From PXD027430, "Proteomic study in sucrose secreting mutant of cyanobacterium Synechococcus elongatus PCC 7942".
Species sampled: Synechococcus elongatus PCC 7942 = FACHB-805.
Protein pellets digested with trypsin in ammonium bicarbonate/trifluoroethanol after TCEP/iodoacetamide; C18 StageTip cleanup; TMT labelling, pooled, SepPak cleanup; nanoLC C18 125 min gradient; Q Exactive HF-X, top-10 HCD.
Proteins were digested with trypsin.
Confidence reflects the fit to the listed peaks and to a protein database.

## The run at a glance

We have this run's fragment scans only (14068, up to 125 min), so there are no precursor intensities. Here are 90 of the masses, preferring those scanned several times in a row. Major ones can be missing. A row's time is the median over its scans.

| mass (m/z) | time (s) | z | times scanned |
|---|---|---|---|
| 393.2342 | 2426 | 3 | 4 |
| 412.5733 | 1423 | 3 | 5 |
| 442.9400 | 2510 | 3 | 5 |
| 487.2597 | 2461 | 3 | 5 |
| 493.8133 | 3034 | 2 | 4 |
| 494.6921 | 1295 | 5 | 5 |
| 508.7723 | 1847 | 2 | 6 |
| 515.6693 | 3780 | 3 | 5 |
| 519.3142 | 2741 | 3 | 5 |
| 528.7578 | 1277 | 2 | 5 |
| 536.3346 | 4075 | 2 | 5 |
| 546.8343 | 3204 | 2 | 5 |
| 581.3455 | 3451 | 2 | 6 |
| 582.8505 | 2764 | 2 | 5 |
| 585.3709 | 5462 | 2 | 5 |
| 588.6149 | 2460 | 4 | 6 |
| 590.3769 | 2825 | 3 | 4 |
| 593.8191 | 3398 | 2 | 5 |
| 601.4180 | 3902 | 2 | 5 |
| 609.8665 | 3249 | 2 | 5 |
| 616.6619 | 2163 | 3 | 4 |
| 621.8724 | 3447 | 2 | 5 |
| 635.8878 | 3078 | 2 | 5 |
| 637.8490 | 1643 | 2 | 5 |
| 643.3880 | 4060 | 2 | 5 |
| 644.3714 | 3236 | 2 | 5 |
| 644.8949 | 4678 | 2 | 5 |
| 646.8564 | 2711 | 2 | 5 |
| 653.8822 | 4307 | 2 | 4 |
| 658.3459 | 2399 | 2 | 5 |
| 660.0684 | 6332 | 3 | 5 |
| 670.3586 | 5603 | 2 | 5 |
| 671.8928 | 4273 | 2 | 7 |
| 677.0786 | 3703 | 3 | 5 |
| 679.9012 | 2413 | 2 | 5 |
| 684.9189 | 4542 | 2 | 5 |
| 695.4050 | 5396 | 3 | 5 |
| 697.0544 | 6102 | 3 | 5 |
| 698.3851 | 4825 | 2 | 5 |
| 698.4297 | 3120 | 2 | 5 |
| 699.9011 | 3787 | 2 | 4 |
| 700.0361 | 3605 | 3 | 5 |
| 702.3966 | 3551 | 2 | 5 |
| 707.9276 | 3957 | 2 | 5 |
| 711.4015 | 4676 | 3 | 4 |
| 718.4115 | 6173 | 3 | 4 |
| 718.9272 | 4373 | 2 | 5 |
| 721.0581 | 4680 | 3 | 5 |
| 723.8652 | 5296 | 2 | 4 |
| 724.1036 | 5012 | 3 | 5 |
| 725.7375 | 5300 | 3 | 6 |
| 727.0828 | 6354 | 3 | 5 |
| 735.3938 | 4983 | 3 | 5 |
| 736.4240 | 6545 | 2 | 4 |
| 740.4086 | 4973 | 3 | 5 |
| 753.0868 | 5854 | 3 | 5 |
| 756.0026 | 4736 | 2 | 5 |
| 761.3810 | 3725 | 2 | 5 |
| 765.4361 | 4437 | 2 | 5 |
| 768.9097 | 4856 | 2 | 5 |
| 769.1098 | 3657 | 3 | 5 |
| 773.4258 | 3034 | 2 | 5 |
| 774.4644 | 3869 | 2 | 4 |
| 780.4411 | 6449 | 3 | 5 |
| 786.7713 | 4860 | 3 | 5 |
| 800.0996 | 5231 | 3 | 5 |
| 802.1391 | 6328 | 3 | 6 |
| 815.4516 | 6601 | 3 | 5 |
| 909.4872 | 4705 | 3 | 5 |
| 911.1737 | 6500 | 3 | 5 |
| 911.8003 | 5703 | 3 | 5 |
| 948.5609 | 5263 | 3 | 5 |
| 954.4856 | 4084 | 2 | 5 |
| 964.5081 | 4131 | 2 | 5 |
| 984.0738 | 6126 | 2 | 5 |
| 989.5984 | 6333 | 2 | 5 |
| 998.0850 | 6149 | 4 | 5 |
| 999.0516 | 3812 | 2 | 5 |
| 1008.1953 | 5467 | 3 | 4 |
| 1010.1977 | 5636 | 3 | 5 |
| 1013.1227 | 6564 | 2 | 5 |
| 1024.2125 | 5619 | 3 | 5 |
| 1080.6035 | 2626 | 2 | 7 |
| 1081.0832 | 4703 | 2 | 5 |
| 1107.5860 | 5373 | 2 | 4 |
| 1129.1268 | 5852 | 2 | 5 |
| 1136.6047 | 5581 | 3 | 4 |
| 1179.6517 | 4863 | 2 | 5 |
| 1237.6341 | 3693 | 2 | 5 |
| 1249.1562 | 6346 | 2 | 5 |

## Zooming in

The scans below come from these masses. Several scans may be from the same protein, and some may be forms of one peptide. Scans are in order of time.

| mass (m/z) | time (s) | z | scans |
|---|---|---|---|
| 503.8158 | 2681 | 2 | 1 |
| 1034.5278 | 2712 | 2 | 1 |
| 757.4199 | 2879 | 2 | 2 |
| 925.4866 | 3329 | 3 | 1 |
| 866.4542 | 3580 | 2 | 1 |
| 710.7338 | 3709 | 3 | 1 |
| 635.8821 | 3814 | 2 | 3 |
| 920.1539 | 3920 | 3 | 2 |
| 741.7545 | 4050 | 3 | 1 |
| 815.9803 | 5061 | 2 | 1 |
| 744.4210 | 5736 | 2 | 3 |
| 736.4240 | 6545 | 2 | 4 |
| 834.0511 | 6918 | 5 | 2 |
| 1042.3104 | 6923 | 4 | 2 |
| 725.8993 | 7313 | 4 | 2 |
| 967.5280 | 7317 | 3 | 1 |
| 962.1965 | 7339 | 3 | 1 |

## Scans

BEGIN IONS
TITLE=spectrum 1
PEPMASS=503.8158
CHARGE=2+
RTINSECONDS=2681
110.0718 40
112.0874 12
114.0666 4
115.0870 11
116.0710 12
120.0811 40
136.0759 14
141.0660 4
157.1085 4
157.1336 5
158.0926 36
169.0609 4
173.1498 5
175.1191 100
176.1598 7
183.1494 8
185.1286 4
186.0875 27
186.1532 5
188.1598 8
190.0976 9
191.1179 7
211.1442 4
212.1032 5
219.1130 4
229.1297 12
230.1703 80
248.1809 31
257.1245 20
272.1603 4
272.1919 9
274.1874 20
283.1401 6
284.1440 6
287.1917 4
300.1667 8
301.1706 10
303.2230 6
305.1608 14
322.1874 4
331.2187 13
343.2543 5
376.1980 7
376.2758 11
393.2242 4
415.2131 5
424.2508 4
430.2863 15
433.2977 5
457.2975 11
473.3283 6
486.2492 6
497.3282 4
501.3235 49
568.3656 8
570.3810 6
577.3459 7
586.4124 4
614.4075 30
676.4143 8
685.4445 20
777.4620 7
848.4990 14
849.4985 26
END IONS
Leading candidate: [+229.1629]-TVAIAFR
Conf.: 99%
Ions assigned:
112.0874  imm R-NH3
120.0811  imm F
157.1085  y_1-H2O
157.1336  internal AI-CO
158.0926  y_1-NH3
175.1191  y_1
185.1286  internal AI
191.1179  internal AF-CO
219.1130  internal AF
230.1703  whole tag
303.2230  a_1
305.1608  y_2-NH3
322.1874  y_2
331.2187  b_1
376.1980  y_3-NH3
393.2242  y_3
430.2863  b_2
473.3283  a_3
501.3235  b_3
577.3459  y_5
586.4124  a_4
614.4075  b_4
676.4143  y_6
685.4445  b_5

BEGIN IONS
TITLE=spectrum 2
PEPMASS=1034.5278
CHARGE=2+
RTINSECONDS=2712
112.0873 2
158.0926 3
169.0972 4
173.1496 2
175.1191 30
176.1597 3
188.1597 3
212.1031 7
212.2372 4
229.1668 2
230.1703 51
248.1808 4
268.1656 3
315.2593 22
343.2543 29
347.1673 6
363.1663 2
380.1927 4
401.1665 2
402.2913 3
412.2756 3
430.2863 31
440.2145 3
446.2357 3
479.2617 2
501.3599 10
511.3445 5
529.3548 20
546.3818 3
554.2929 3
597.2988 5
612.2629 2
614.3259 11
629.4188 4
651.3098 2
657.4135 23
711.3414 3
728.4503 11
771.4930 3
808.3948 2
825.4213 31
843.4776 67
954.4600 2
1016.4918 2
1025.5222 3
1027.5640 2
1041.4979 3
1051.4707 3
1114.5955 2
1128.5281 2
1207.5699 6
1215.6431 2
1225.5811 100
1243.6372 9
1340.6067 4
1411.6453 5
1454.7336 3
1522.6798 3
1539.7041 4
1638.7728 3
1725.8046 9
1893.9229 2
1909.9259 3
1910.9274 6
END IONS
Leading candidate: [+229.1629]-ISVQADPSSEPNPAVGDR
Conf.: 99%
Ions assigned:
112.0873  imm R-NH3
158.0926  y_1-NH3
169.0972  internal PA
175.1191  y_1
212.1031  internal PN
230.1703  whole tag
268.1656  internal PAV
315.2593  a_1
343.2543  b_1
347.1673  y_3
380.1927  internal PNPA
401.1665  internal PSSE
402.2913  a_2
412.2756  b_2-H2O
430.2863  b_2
440.2145  internal PAVGD
446.2357  y_4
479.2617  internal PNPAV
501.3599  a_3
511.3445  b_3-H2O
529.3548  b_3
597.2988  y_6-NH3
612.2629  internal PSSEPN
614.3259  y_6
629.4188  a_4
657.4135  b_4
711.3414  y_7-NH3
728.4503  b_5
808.3948  y_8-NH3
825.4213  y_8
843.4776  b_6
954.4600  y_9
1025.5222  precursor-H2O++
1027.5640  b_8
1041.4979  y_10
1114.5955  b_9
1128.5281  y_11
1207.5699  y_12-H2O
1215.6431  a_10
1225.5811  y_12
1243.6372  b_10
1340.6067  y_13
1411.6453  y_14
1454.7336  b_12
1522.6798  y_15-NH3
1539.7041  y_15
1638.7728  y_16
1725.8046  y_17

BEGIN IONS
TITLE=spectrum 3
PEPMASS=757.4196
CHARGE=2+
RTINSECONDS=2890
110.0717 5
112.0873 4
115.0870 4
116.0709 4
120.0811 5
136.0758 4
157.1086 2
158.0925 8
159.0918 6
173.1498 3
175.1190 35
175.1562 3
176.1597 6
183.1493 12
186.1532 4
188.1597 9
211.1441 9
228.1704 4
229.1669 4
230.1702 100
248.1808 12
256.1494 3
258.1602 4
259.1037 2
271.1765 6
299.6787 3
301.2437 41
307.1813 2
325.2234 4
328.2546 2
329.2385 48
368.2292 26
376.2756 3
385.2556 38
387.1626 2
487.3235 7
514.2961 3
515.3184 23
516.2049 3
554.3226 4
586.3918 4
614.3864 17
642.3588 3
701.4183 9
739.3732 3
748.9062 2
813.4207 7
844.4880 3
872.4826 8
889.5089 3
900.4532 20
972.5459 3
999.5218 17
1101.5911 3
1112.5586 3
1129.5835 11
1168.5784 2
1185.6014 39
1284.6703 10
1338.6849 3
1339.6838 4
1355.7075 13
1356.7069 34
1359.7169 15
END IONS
Leading candidate: [+229.1629]-VWVSGNQEPLR
Conf.: 99%
Ions assigned:
112.0873  imm R-NH3
157.1086  y_1-H2O
158.0925  y_1-NH3
159.0918  imm W
175.1190  y_1
183.1493  internal PL-CO
211.1441  internal PL
230.1702  whole tag
259.1037  internal SGN
271.1765  y_2-NH3
301.2437  a_1
329.2385  b_1
368.2292  y_3-NH3
385.2556  y_3
387.1626  internal SGNQ
487.3235  a_2
514.2961  y_4
515.3184  b_2
586.3918  a_3
614.3864  b_3
642.3588  y_5
701.4183  b_4
739.3732  y_6-NH3
748.9062  precursor-NH3++
813.4207  y_7
844.4880  a_6
872.4826  b_6
900.4532  y_8
999.5218  y_9
1101.5911  a_8
1112.5586  b_8-NH3
1129.5835  b_8
1168.5784  y_10-NH3
1185.6014  y_10

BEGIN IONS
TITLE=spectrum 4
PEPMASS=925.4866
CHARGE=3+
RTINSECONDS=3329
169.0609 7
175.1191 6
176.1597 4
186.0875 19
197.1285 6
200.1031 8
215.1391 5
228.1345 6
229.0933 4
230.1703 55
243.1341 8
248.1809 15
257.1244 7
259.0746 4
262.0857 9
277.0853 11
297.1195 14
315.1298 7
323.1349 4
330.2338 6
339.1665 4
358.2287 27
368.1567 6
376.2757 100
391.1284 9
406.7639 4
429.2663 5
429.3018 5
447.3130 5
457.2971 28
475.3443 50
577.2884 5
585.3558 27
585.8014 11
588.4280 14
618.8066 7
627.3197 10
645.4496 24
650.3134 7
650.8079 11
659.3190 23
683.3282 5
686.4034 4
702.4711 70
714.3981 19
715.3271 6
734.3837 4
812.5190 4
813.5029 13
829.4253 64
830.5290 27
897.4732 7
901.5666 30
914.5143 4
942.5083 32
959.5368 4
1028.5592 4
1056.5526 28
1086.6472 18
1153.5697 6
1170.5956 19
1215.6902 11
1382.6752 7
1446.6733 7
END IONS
Leading candidate: [+229.1629]-QVQEDLNNM[+15.9949]EIEGQAQGGLVK[+229.1629]
Conf.: 99%
Ions assigned:
186.0875  internal GQ
200.1031  internal QA
215.1391  internal EI-CO
228.1345  internal VQ
229.0933  internal NN
230.1703  whole tag
243.1341  internal EI
257.1244  internal GQA
259.0746  internal M[+15.9949]E-H2O
262.0857  internal NM[+15.9949]
277.0853  internal M[+15.9949]E
297.1195  internal EGQ-H2O
315.1298  internal EGQ
330.2338  a_1
358.2287  b_1
376.2757  y_1
391.1284  internal NM[+15.9949]E
429.3018  a_2
457.2971  b_2
475.3443  y_2
585.3558  b_3
588.4280  y_3
645.4496  y_4
686.4034  a_4
702.4711  y_5
714.3981  b_4
813.5029  y_6-NH3
829.4253  b_5
830.5290  y_6
901.5666  y_7
914.5143  a_6
942.5083  b_6
1028.5592  a_7
1056.5526  b_7
1086.6472  y_9
1153.5697  b_8-NH3
1170.5956  b_8
1215.6902  y_10
1382.6752  b_10-CH4SO
1446.6733  b_10

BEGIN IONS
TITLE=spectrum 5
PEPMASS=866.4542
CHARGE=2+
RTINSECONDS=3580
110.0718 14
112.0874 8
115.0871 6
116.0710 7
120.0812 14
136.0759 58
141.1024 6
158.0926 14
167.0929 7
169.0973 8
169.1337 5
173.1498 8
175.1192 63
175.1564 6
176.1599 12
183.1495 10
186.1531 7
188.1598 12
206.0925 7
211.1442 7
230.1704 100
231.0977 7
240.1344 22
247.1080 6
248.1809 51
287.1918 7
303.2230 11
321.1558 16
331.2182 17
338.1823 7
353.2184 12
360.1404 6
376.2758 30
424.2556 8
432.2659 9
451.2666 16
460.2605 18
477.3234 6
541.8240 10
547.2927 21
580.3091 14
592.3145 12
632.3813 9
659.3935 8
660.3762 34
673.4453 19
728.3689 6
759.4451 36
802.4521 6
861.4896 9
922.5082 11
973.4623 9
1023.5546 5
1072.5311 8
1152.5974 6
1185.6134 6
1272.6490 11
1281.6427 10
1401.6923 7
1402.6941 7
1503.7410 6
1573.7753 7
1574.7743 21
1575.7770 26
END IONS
Leading candidate: [+229.1629]-TESLVYTEELYR
Conf.: 99%
Ions assigned:
112.0874  imm R-NH3
136.0759  imm Y
158.0926  y_1-NH3
175.1192  y_1
230.1704  whole tag
231.0977  internal TE
303.2230  a_1
321.1558  y_2-NH3
331.2182  b_1
338.1823  y_2
360.1404  internal TEE
432.2659  a_2
451.2666  y_3
460.2605  b_2
547.2927  b_3
580.3091  y_4
632.3813  a_4
660.3762  b_4
759.4451  b_5
922.5082  b_6
973.4623  y_7
1023.5546  b_7
1072.5311  y_8
1152.5974  b_8
1185.6134  y_9
1272.6490  y_10
1281.6427  b_9
1401.6923  y_11
1402.6941  y_11 isotope

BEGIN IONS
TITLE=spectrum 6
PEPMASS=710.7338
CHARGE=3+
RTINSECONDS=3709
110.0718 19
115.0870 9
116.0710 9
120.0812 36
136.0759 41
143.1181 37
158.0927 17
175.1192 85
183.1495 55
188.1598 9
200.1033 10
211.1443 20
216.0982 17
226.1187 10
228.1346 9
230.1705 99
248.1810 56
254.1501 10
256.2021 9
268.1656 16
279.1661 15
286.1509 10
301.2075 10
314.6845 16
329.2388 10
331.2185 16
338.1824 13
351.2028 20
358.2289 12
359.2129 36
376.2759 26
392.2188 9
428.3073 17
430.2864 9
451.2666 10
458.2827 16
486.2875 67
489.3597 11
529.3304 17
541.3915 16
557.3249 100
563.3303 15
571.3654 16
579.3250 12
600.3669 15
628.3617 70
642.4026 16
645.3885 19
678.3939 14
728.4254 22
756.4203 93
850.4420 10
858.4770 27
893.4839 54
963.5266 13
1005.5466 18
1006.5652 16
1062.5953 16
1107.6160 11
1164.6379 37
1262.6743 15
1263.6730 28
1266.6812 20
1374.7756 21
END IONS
Leading candidate: [+229.1629]-AGQAAQPLGTISQVQLYR
Conf.: 99%
Ions assigned:
136.0759  imm Y
158.0927  y_1-NH3
175.1192  y_1
183.1495  internal PL-CO
200.1033  internal QA
211.1443  internal PL
216.0982  internal SQ
226.1187  internal QP
228.1346  internal QV
230.1705  whole tag
268.1656  internal PLG
301.2075  b_1
338.1824  y_2
358.2289  b_2
451.2666  y_3
486.2875  b_3
529.3304  a_4
557.3249  b_4
579.3250  y_4
600.3669  a_5
628.3617  b_5
678.3939  y_5
728.4254  a_6
756.4203  b_6
893.4839  y_7
1006.5652  y_8
1107.6160  y_9
1164.6379  y_10
1374.7756  y_12
Apparently also in the isolation window: [+229.1629]-EVLASEFLQR, charge 2, m/z 710.90; its peaks: b_2 458.2827, y_4 563.3303, b_3 571.3654, b_4 642.4026, y_7 850.4420, b_6 858.4770, y_8 963.5266, b_7 1005.5466, y_9 1062.5953

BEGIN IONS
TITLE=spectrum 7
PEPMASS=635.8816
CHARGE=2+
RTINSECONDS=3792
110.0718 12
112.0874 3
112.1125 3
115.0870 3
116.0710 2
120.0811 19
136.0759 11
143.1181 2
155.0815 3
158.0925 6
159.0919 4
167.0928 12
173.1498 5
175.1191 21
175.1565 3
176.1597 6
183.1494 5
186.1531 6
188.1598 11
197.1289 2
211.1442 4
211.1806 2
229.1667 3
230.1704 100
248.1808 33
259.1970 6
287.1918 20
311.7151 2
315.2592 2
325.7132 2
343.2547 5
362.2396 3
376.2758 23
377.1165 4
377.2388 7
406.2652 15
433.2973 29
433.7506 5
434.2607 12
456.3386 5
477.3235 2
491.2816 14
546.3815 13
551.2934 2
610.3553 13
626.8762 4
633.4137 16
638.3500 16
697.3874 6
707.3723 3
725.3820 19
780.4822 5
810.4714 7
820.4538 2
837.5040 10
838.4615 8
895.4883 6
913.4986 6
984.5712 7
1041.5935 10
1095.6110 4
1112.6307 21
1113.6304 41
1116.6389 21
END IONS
Leading candidate: [+229.1629]-GFGFSLGK[+229.1629]
Conf.: 99%
Ions assigned:
120.0811  imm F
230.1704  whole tag
259.1970  a_1
287.1918  b_1
376.2758  y_1
406.2652  a_2
433.2973  y_2
434.2607  b_2
491.2816  b_3
546.3815  y_3
610.3553  a_4
626.8762  precursor-H2O++
633.4137  y_4
638.3500  b_4
697.3874  a_5
707.3723  b_5-H2O
725.3820  b_5
780.4822  y_5
810.4714  a_6
820.4538  b_6-H2O
837.5040  y_6
838.4615  b_6
895.4883  b_7
984.5712  y_7

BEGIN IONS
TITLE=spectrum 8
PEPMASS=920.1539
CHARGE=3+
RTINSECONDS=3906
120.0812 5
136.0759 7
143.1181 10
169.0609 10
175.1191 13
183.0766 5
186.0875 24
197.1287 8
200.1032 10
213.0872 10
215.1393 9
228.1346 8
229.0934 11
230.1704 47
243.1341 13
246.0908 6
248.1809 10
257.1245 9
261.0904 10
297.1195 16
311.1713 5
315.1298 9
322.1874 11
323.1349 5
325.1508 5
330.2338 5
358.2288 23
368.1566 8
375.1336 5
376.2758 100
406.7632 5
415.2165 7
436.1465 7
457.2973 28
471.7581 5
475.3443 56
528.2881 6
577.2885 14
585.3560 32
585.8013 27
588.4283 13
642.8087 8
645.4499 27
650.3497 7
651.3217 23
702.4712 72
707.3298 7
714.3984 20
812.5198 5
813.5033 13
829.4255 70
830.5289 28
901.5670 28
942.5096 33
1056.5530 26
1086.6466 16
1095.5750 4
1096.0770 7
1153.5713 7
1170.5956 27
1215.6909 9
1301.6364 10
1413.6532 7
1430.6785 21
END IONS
Relative to scan 4, this peptide measures about 16.00 Da lighter. The peaks in common include that scan's y_2, y_3, y_4, y_5, y_6, y_7, y_9 and y_10. Shifted by that mass: scan 4's b_10 to 1430.6785.
Leading candidate: [+229.1629]-QVQEDLNNMEIEGQAQGGLVK[+229.1629]
Conf.: 99%
Ions assigned:
186.0875  internal GQ
200.1032  internal QA
215.1393  internal EI-CO
228.1346  internal VQ
229.0934  internal NN
230.1704  whole tag
243.1341  internal EI
246.0908  internal NM
257.1245  internal GQA
261.0904  internal ME
297.1195  internal EGQ-H2O
315.1298  internal EGQ
330.2338  a_1
358.2288  b_1
375.1336  internal NME
376.2758  y_1
457.2973  b_2
475.3443  y_2
585.3560  b_3
588.4283  y_3
645.4499  y_4
702.4712  y_5
714.3984  b_4
813.5033  y_6-NH3
829.4255  b_5
830.5289  y_6
901.5670  y_7
942.5096  b_6
1056.5530  b_7
1086.6466  y_9
1153.5713  b_8-NH3
1170.5956  b_8
1215.6909  y_10
1301.6364  b_9
1413.6532  b_10-NH3
1430.6785  b_10

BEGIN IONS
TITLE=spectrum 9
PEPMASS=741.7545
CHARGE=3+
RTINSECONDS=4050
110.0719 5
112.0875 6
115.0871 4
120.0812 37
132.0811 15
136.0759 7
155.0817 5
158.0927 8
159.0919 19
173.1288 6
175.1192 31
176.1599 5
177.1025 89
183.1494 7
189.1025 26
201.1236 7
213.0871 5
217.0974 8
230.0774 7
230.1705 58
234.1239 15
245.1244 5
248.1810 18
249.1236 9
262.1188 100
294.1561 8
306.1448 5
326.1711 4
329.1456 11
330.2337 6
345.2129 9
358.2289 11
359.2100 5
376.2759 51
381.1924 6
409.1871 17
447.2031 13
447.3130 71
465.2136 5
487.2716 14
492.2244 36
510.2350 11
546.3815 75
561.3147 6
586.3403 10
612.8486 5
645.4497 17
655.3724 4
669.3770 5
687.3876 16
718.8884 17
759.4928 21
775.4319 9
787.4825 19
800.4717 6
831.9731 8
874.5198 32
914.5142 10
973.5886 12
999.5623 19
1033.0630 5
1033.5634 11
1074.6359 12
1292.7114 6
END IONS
Leading candidate: [+229.1629]-QEVTINPGRPDLIWLSR
Conf.: 99%
Ions assigned:
112.0875  imm R-NH3
158.0927  y_1-NH3
159.0919  imm W
175.1192  y_1
230.1705  whole tag
245.1244  y_2-NH3
326.1711  internal PDL
330.2337  a_1
358.2289  b_1
487.2716  b_2
561.3147  y_4
586.3403  b_3
612.8486  b_9++
655.3724  y_11++
669.3770  b_4-H2O
687.3876  b_4
718.8884  b_11++
775.4319  b_12++
787.4825  y_6
800.4717  b_5
831.9731  b_13++
914.5142  b_6
999.5623  y_8
1292.7114  y_11-NH3

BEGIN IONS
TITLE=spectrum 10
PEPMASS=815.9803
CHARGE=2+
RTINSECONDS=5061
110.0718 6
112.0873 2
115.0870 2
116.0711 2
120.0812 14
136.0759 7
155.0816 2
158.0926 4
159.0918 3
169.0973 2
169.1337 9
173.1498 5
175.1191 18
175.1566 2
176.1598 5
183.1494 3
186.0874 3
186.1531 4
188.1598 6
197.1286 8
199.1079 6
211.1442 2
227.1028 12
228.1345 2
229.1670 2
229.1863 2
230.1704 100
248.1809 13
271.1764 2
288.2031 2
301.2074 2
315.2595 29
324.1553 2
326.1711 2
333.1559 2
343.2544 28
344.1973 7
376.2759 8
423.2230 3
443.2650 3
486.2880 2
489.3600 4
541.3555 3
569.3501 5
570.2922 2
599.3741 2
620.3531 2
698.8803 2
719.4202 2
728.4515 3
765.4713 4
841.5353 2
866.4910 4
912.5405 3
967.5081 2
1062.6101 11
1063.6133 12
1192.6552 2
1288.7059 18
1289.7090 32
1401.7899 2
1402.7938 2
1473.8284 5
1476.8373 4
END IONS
Leading candidate: [+229.1629]-LPEPVFVQGFIR
Conf.: 99%
Ions assigned:
112.0873  imm R-NH3
120.0812  imm F
158.0926  y_1-NH3
175.1191  y_1
230.1704  whole tag
271.1764  y_2-NH3
288.2031  y_2
315.2595  a_1
324.1553  internal PEP
326.1711  internal EPV
333.1559  internal QGF
343.2544  b_1
344.1973  internal PVF
423.2230  internal PEPV
443.2650  internal PVFV
541.3555  a_3
569.3501  b_3
570.2922  internal PEPVF
620.3531  y_5
719.4202  y_6
765.4713  b_5
866.4910  y_7
912.5405  b_6
1062.6101  y_9
1063.6133  y_9 isotope
1288.7059  y_11

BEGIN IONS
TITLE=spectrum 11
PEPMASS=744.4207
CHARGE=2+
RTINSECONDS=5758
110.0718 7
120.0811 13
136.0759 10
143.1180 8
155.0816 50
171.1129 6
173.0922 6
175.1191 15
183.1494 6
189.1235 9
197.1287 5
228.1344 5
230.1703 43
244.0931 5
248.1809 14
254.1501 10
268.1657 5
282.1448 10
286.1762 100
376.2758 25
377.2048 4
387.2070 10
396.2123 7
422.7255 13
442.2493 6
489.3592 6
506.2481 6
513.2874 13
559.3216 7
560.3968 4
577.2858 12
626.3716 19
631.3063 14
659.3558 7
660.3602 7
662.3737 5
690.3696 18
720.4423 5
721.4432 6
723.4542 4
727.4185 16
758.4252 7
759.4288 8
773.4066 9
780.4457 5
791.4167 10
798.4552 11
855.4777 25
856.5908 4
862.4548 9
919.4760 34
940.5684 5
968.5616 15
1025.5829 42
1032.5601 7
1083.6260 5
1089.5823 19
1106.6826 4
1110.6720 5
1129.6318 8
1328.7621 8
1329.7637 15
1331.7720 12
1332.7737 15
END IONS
Leading candidate: [+229.1629]-M[+15.9949]EALTAGLGIPGL
Conf.: 99%
Ions assigned:
171.1129  y_2-H2O
189.1235  y_2
228.1344  internal GLG
230.1703  whole tag
268.1657  y_3-H2O
286.1762  y_3
377.2048  b_1
442.2493  b_2-CH4SO
506.2481  b_2
513.2874  b_3-CH4SO
577.2858  b_3
626.3716  b_4-CH4SO
662.3737  a_4
690.3696  b_4
727.4185  b_5-CH4SO
773.4066  b_5-H2O
791.4167  b_5
798.4552  b_6-CH4SO
855.4777  b_7-CH4SO
862.4548  b_6
919.4760  b_7
968.5616  b_8-CH4SO
1025.5829  b_9-CH4SO
1032.5601  b_8
1089.5823  b_9

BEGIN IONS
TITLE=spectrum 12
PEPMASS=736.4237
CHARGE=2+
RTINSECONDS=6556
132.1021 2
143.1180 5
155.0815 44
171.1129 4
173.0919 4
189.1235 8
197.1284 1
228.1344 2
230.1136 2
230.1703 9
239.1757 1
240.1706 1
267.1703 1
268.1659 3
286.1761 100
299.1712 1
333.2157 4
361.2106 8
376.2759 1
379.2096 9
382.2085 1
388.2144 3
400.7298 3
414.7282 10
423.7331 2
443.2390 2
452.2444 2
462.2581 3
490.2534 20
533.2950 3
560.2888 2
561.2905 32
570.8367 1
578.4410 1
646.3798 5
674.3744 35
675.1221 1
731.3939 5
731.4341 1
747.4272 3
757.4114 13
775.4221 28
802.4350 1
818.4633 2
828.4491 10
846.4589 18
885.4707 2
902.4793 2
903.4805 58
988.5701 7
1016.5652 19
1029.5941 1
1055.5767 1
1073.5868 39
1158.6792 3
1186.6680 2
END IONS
Relative to scan 11, this peptide measures about 15.99 Da lighter. The peaks in common include that scan's y_2 and y_3. Moved by the same mass: scan 11's b_1 to 361.2106, b_2 to 490.2534, b_3 to 561.2905, b_4 to 674.3744, b_5 to 775.4221.
Leading candidate: [+229.1629]-MEALTAGLGIPGL
Conf.: 99%
Ions assigned:
132.1021  y_1
155.0815  internal PG
171.1129  y_2-H2O
173.0919  internal TA
189.1235  y_2
228.1344  internal GLG
230.1136  internal TAG
230.1703  whole tag
268.1659  y_3-H2O
286.1761  y_3
299.1712  internal AGLG
333.2157  a_1
361.2106  b_1
462.2581  a_2
490.2534  b_2
533.2950  a_3
561.2905  b_3
646.3798  a_4
674.3744  b_4
747.4272  a_5
757.4114  b_5-H2O
775.4221  b_5
818.4633  a_6
828.4491  b_6-H2O
846.4589  b_6
885.4707  b_7-H2O
903.4805  b_7
988.5701  a_8
1016.5652  b_8
1055.5767  b_9-H2O
1073.5868  b_9
1158.6792  a_10
1186.6680  b_10

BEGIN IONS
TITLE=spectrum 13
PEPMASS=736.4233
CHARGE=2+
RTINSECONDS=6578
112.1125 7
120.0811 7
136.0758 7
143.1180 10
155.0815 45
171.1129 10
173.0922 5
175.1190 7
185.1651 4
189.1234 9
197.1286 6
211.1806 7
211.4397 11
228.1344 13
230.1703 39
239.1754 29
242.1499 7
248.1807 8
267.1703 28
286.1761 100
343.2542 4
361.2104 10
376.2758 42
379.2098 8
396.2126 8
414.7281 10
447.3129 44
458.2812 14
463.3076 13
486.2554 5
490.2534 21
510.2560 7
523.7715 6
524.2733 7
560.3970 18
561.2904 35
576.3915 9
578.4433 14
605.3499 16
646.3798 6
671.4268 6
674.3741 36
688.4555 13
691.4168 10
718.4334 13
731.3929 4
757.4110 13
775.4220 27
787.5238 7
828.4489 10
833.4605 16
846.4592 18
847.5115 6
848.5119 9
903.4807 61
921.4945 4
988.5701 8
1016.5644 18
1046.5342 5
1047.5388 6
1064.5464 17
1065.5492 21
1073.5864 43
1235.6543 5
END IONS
Same precursor as scan 12 and at about the same time. Shared peaks include scan 12's b_4, b_5, b_6, b_7, b_8, b_9, y_2 and y_3.
Leading candidate: [+229.1629]-MEALTAGLGIPGL
Conf.: 99%
Ions assigned:
171.1129  y_2-H2O
189.1234  y_2
228.1344  internal GLG
230.1703  whole tag
242.1499  internal AGL
286.1761  y_3
361.2104  b_1
490.2534  b_2
561.2904  b_3
646.3798  a_4
674.3741  b_4
757.4110  b_5-H2O
775.4220  b_5
828.4489  b_6-H2O
846.4592  b_6
903.4807  b_7
988.5701  a_8
1016.5644  b_8
1073.5864  b_9
Apparently also in the isolation window: [+229.1629]-IDFIDSSGLGALVQLAK[+229.1629], charge 3, m/z 735.77; its peaks: y_1 376.2758, y_2 447.3129, b_2 458.2812, y_3 560.3970, b_3 605.3499, y_4 688.4555, b_4 718.4334, y_5 787.5238, b_5 833.4605, b_8 1064.5464

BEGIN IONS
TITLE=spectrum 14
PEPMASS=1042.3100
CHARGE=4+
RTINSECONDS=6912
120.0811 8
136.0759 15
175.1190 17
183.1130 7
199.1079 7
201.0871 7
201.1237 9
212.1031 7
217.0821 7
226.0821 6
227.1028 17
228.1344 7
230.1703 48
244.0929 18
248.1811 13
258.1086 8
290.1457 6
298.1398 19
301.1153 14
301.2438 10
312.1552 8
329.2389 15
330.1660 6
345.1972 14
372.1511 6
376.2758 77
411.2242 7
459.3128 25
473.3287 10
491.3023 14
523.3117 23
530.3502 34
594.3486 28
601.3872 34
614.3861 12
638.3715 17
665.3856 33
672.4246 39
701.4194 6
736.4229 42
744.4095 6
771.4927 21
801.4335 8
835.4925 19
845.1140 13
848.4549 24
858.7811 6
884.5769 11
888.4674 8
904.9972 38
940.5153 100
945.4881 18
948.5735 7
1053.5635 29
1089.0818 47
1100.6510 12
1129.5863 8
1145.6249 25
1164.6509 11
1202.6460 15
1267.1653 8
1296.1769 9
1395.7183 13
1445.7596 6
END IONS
Against scan 3, this peptide measures about 2652.39 Da heavier. Shared peaks include that scan's b_1, b_3, b_4 and b_8.
Leading candidate: [+229.1629]-VWVSGNQEPLRAEIAPEALNEGAEVLSELVAAAM[+15.9949]K[+229.1629]
Conf.: 99%
Ions assigned:
183.1130  internal LS-H2O
199.1079  internal EP-CO
201.0871  internal AE
201.1237  internal LS
217.0821  internal SE
226.0821  internal NE-H2O
227.1028  internal EP
228.1344  internal LN
230.1703  whole tag
244.0929  internal NE
258.1086  internal QE
298.1398  internal APE
301.1153  internal NEG
301.2438  a_1
312.1552  internal LSE-H2O
329.2389  b_1
330.1660  internal LSE
372.1511  internal NQE
376.2758  y_1
411.2242  internal EIAP
459.3128  y_2-CH4SO
523.3117  y_2
530.3502  y_3-CH4SO
594.3486  y_3
601.3872  y_4-CH4SO
614.3861  b_3
665.3856  y_4
672.4246  y_5-CH4SO
701.4194  b_4
736.4229  y_5
771.4927  y_6-CH4SO
835.4925  y_6
848.4549  b_13++
884.5769  y_7-CH4SO
904.9972  b_14++
940.5153  b_15++
948.5735  y_7
1053.5635  b_17++
1089.0818  b_18++
1100.6510  y_9-CH4SO
1129.5863  b_8
1145.6249  b_19++
1164.6509  y_9
1202.6460  b_20++
1267.1653  b_21++
1395.7183  b_24++

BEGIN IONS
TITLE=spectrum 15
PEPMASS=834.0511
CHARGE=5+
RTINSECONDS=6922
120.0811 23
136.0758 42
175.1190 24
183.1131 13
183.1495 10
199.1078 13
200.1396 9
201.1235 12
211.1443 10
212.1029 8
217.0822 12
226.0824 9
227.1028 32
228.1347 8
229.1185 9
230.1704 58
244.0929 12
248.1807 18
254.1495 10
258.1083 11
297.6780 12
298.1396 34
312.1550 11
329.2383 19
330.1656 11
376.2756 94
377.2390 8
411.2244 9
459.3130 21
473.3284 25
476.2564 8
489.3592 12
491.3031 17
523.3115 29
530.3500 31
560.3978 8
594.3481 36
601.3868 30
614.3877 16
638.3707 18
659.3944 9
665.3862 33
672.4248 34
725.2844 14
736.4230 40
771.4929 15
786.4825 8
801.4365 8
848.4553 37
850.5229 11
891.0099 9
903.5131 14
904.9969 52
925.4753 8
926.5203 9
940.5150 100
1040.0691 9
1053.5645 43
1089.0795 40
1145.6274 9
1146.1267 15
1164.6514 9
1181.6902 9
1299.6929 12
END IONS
Same neutral mass as scan 14, at another charge and at about the same time. Recurring here: scan 14's b_18++, b_19++, y_1, y_2, y_3, y_4, y_5 and y_9.
Leading candidate: [+229.1629]-VWVSGNQEPLRAEIAPEALNEGAEVLSELVAAAM[+15.9949]K[+229.1629]
Conf.: 90%
Ions assigned:
183.1131  internal LS-H2O
183.1495  internal PL-CO
199.1078  internal EP-CO
200.1396  internal LN-CO
201.1235  internal LS
211.1443  internal PL
217.0822  internal SE
226.0824  internal NE-H2O
227.1028  internal EP
228.1347  internal LN
229.1185  internal EV
230.1704  whole tag
244.0929  internal NE
258.1083  internal QE
297.6780  y_3++
298.1396  internal APE
312.1550  internal LSE-H2O
329.2383  b_1
330.1656  internal LSE
376.2756  y_1
411.2244  internal EIAP
459.3130  y_2-CH4SO
523.3115  y_2
530.3500  y_3-CH4SO
594.3481  y_3
601.3868  y_4-CH4SO
614.3877  b_3
665.3862  y_4
672.4248  y_5-CH4SO
736.4230  y_5
771.4929  y_6-CH4SO
848.4553  b_13++
904.9969  b_14++
940.5150  b_15++
1053.5645  b_17++
1089.0795  b_18++
1145.6274  b_19++
1146.1267  b_19++ isotope
1164.6514  y_9

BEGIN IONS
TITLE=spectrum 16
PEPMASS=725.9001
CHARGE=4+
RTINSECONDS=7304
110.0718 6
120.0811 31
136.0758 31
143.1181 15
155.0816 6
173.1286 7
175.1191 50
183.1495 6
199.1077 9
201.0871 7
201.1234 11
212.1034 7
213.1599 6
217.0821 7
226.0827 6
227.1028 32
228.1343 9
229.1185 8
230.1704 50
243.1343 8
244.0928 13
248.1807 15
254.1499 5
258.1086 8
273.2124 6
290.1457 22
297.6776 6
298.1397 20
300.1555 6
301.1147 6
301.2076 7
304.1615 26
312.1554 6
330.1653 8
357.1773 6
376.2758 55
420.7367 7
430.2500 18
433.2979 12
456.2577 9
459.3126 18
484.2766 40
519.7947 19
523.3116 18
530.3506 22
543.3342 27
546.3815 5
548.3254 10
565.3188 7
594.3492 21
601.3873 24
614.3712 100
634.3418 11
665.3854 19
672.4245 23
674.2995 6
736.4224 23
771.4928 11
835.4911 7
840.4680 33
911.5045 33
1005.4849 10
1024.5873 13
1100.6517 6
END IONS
Against scan 14, this peptide measures about 1265.64 Da lighter. Shared peaks include that scan's y_1, y_2, y_3, y_4, y_5 and y_6.
Leading candidate: [+229.1629]-AEIAPEALNEGAEVLSELVAAAM[+15.9949]K[+229.1629]
Conf.: 99%
Ions assigned:
230.1704  whole tag
258.1086  internal EGA
273.2124  a_1
297.6776  y_3++
298.1397  internal APE
300.1555  internal AEV
301.1147  internal NEG
301.2076  b_1
312.1554  internal LSE-H2O
330.1653  internal LSE
357.1773  internal LNE
376.2758  y_1
430.2500  b_2
459.3126  y_2-CH4SO
523.3116  y_2
530.3506  y_3-CH4SO
543.3342  b_3
594.3492  y_3
601.3873  y_4-CH4SO
614.3712  b_4
665.3854  y_4
672.4245  y_5-CH4SO
736.4224  y_5
771.4928  y_6-CH4SO
835.4911  y_6
840.4680  b_6
911.5045  b_7
1024.5873  b_8
1100.6517  y_9-CH4SO

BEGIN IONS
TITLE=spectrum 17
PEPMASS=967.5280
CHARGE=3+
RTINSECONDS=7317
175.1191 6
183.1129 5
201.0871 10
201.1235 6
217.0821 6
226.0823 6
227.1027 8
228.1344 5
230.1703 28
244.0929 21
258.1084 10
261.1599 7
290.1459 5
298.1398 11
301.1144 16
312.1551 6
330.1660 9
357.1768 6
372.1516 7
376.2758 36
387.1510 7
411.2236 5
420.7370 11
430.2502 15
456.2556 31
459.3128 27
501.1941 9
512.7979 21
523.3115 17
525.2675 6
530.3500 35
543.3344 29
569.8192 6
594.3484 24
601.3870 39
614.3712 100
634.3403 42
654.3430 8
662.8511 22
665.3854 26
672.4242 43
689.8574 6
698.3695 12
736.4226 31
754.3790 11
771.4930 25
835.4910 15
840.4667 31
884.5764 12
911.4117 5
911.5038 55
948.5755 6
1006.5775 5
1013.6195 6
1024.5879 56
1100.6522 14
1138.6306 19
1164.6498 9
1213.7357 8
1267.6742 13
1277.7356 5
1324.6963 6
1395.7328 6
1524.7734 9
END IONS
Same neutral mass as scan 16, at another charge and at about the same time. Recurring here: scan 16's b_7, b_8, y_1, y_2, y_3, y_4, y_5 and y_6.
Leading candidate: [+229.1629]-AEIAPEALNEGAEVLSELVAAAM[+15.9949]K[+229.1629]
Conf.: 99%
Ions assigned:
183.1129  internal LS-H2O
201.0871  internal EA
201.1235  internal LS
217.0821  internal SE
226.0823  internal NE-H2O
227.1027  internal PE
228.1344  internal LN
230.1703  whole tag
244.0929  internal NE
258.1084  internal EGA
298.1398  internal APE
301.1144  internal NEG
312.1551  internal LSE-H2O
330.1660  internal LSE
357.1768  internal LNE
372.1516  internal NEGA
376.2758  y_1
387.1510  internal EGAE
411.2236  internal EIAP
430.2502  b_2
459.3128  y_2-CH4SO
523.3115  y_2
525.2675  internal PEALN
530.3500  y_3-CH4SO
543.3344  b_3
594.3484  y_3
601.3870  y_4-CH4SO
614.3712  b_4
665.3854  y_4
672.4242  y_5-CH4SO
736.4226  y_5
771.4930  y_6-CH4SO
835.4910  y_6
840.4667  b_6
884.5764  y_7-CH4SO
911.5038  b_7
948.5755  y_7
1006.5775  b_8-H2O
1013.6195  y_8-CH4SO
1024.5879  b_8
1100.6522  y_9-CH4SO
1138.6306  b_9
1164.6498  y_9
1213.7357  y_10-CH4SO
1267.6742  b_10
1277.7356  y_10
1324.6963  b_11
1395.7328  b_12
1524.7734  b_13

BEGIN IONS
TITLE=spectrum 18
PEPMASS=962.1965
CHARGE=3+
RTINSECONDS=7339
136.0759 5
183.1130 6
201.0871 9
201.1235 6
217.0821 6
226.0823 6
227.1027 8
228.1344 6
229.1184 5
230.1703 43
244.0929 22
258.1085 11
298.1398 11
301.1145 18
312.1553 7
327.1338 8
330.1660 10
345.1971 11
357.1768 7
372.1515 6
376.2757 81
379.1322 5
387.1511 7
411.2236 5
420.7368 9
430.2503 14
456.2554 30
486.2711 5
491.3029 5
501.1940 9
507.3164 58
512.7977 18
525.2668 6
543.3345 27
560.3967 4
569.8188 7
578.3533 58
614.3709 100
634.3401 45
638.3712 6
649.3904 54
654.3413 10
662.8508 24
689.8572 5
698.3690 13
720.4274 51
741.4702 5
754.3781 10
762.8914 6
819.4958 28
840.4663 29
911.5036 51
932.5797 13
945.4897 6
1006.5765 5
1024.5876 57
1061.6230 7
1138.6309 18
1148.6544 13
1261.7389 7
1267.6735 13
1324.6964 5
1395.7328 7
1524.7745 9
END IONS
Relative to scan 17, the neutral mass is about 15.99 Da lighter. Shared peaks include that scan's b_7, b_8, b_9, b_10, b_11, b_12, b_13 and y_1. Shifted by that mass: scan 17's y_2 to 507.3164, y_3 to 578.3533, y_4 to 649.3904, y_5 to 720.4274, y_6 to 819.4958.
Leading candidate: [+229.1629]-AEIAPEALNEGAEVLSELVAAAMK[+229.1629]
Conf.: 99%
Ions assigned:
183.1130  internal LS-H2O
201.0871  internal EA
201.1235  internal LS
217.0821  internal SE
226.0823  internal NE-H2O
227.1027  internal PE
228.1344  internal LN
229.1184  internal EV
230.1703  whole tag
244.0929  internal NE
258.1085  internal EGA
298.1398  internal APE
301.1145  internal NEG
312.1553  internal LSE-H2O
330.1660  internal LSE
357.1768  internal LNE
372.1515  internal NEGA
376.2757  y_1
387.1511  internal EGAE
411.2236  internal EIAP
430.2503  b_2
507.3164  y_2
525.2668  internal PEALN
543.3345  b_3
578.3533  y_3
614.3709  b_4
649.3904  y_4
720.4274  y_5
819.4958  y_6
840.4663  b_6
911.5036  b_7
932.5797  y_7
1006.5765  b_8-H2O
1024.5876  b_8
1061.6230  y_8
1138.6309  b_9
1148.6544  y_9
1261.7389  y_10
1267.6735  b_10
1324.6964  b_11
1395.7328  b_12
1524.7745  b_13

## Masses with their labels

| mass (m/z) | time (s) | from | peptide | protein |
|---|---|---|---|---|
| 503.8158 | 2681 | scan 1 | [+229.1629]-TVAIAFR | Transcriptional regulator, XRE family (Q31PD3) |
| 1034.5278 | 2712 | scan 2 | [+229.1629]-ISVQADPSSEPNPAVGDR | Transcriptional regulator, XRE family (Q31PD3) |
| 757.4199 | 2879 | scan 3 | [+229.1629]-VWVSGNQEPLR | Synpcc7942_0464 |
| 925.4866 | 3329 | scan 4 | [+229.1629]-QVQEDLNNM[+15.9949]EIEGQAQGGLVK[+229.1629] | Synpcc7942_0464 |
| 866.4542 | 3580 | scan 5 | [+229.1629]-TESLVYTEELYR | Transcriptional regulator, XRE family (Q31PD3) |
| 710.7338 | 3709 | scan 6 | [+229.1629]-AGQAAQPLGTISQVQLYR | Transcriptional regulator, XRE family (Q31PD3) |
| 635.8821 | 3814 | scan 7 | [+229.1629]-GFGFSLGK[+229.1629] | Synpcc7942_0464 |
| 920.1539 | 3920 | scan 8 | [+229.1629]-QVQEDLNNMEIEGQAQGGLVK[+229.1629] | Synpcc7942_0464 |
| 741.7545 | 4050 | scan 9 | [+229.1629]-QEVTINPGRPDLIWLSR | Transcriptional regulator, XRE family (Q31PD3) |
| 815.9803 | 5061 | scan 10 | [+229.1629]-LPEPVFVQGFIR | Transcriptional regulator, XRE family (Q31PD3) |
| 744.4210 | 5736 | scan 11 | [+229.1629]-M[+15.9949]EALTAGLGIPGL | Synpcc7942_0464 |
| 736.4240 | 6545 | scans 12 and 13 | [+229.1629]-MEALTAGLGIPGL | Synpcc7942_0464 |
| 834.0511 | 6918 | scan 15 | [+229.1629]-VWVSGNQEPLRAEIAPEALNEGAEVLSELVAAAM[+15.9949]K[+229.1629] | Synpcc7942_0464 |
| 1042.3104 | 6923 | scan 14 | [+229.1629]-VWVSGNQEPLRAEIAPEALNEGAEVLSELVAAAM[+15.9949]K[+229.1629] | Synpcc7942_0464 |
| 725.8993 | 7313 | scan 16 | [+229.1629]-AEIAPEALNEGAEVLSELVAAAM[+15.9949]K[+229.1629] | Synpcc7942_0464 |
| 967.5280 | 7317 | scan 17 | [+229.1629]-AEIAPEALNEGAEVLSELVAAAM[+15.9949]K[+229.1629] | Synpcc7942_0464 |
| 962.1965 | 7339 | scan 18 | [+229.1629]-AEIAPEALNEGAEVLSELVAAAMK[+229.1629] | Synpcc7942_0464 |

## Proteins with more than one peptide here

- Scans 1, 2, 5, 6, 9 and 10: 6 peptides of Transcriptional regulator, XRE family (Synpcc7942_1056, Q31PD3). These scans cover residues 2-13, 54-65, 171-177 and 208-260 of its 260 residues.
- Scans 3, 4, 7, 8, 11, 12, 13, 14, 15, 16, 17 and 18: 6 peptides of Nucleoid-associated protein Synpcc7942_0464 (Synpcc7942_0464, Q8GMT0). These scans cover residues 5-12, 32-87 and 101-113 of its 113 residues.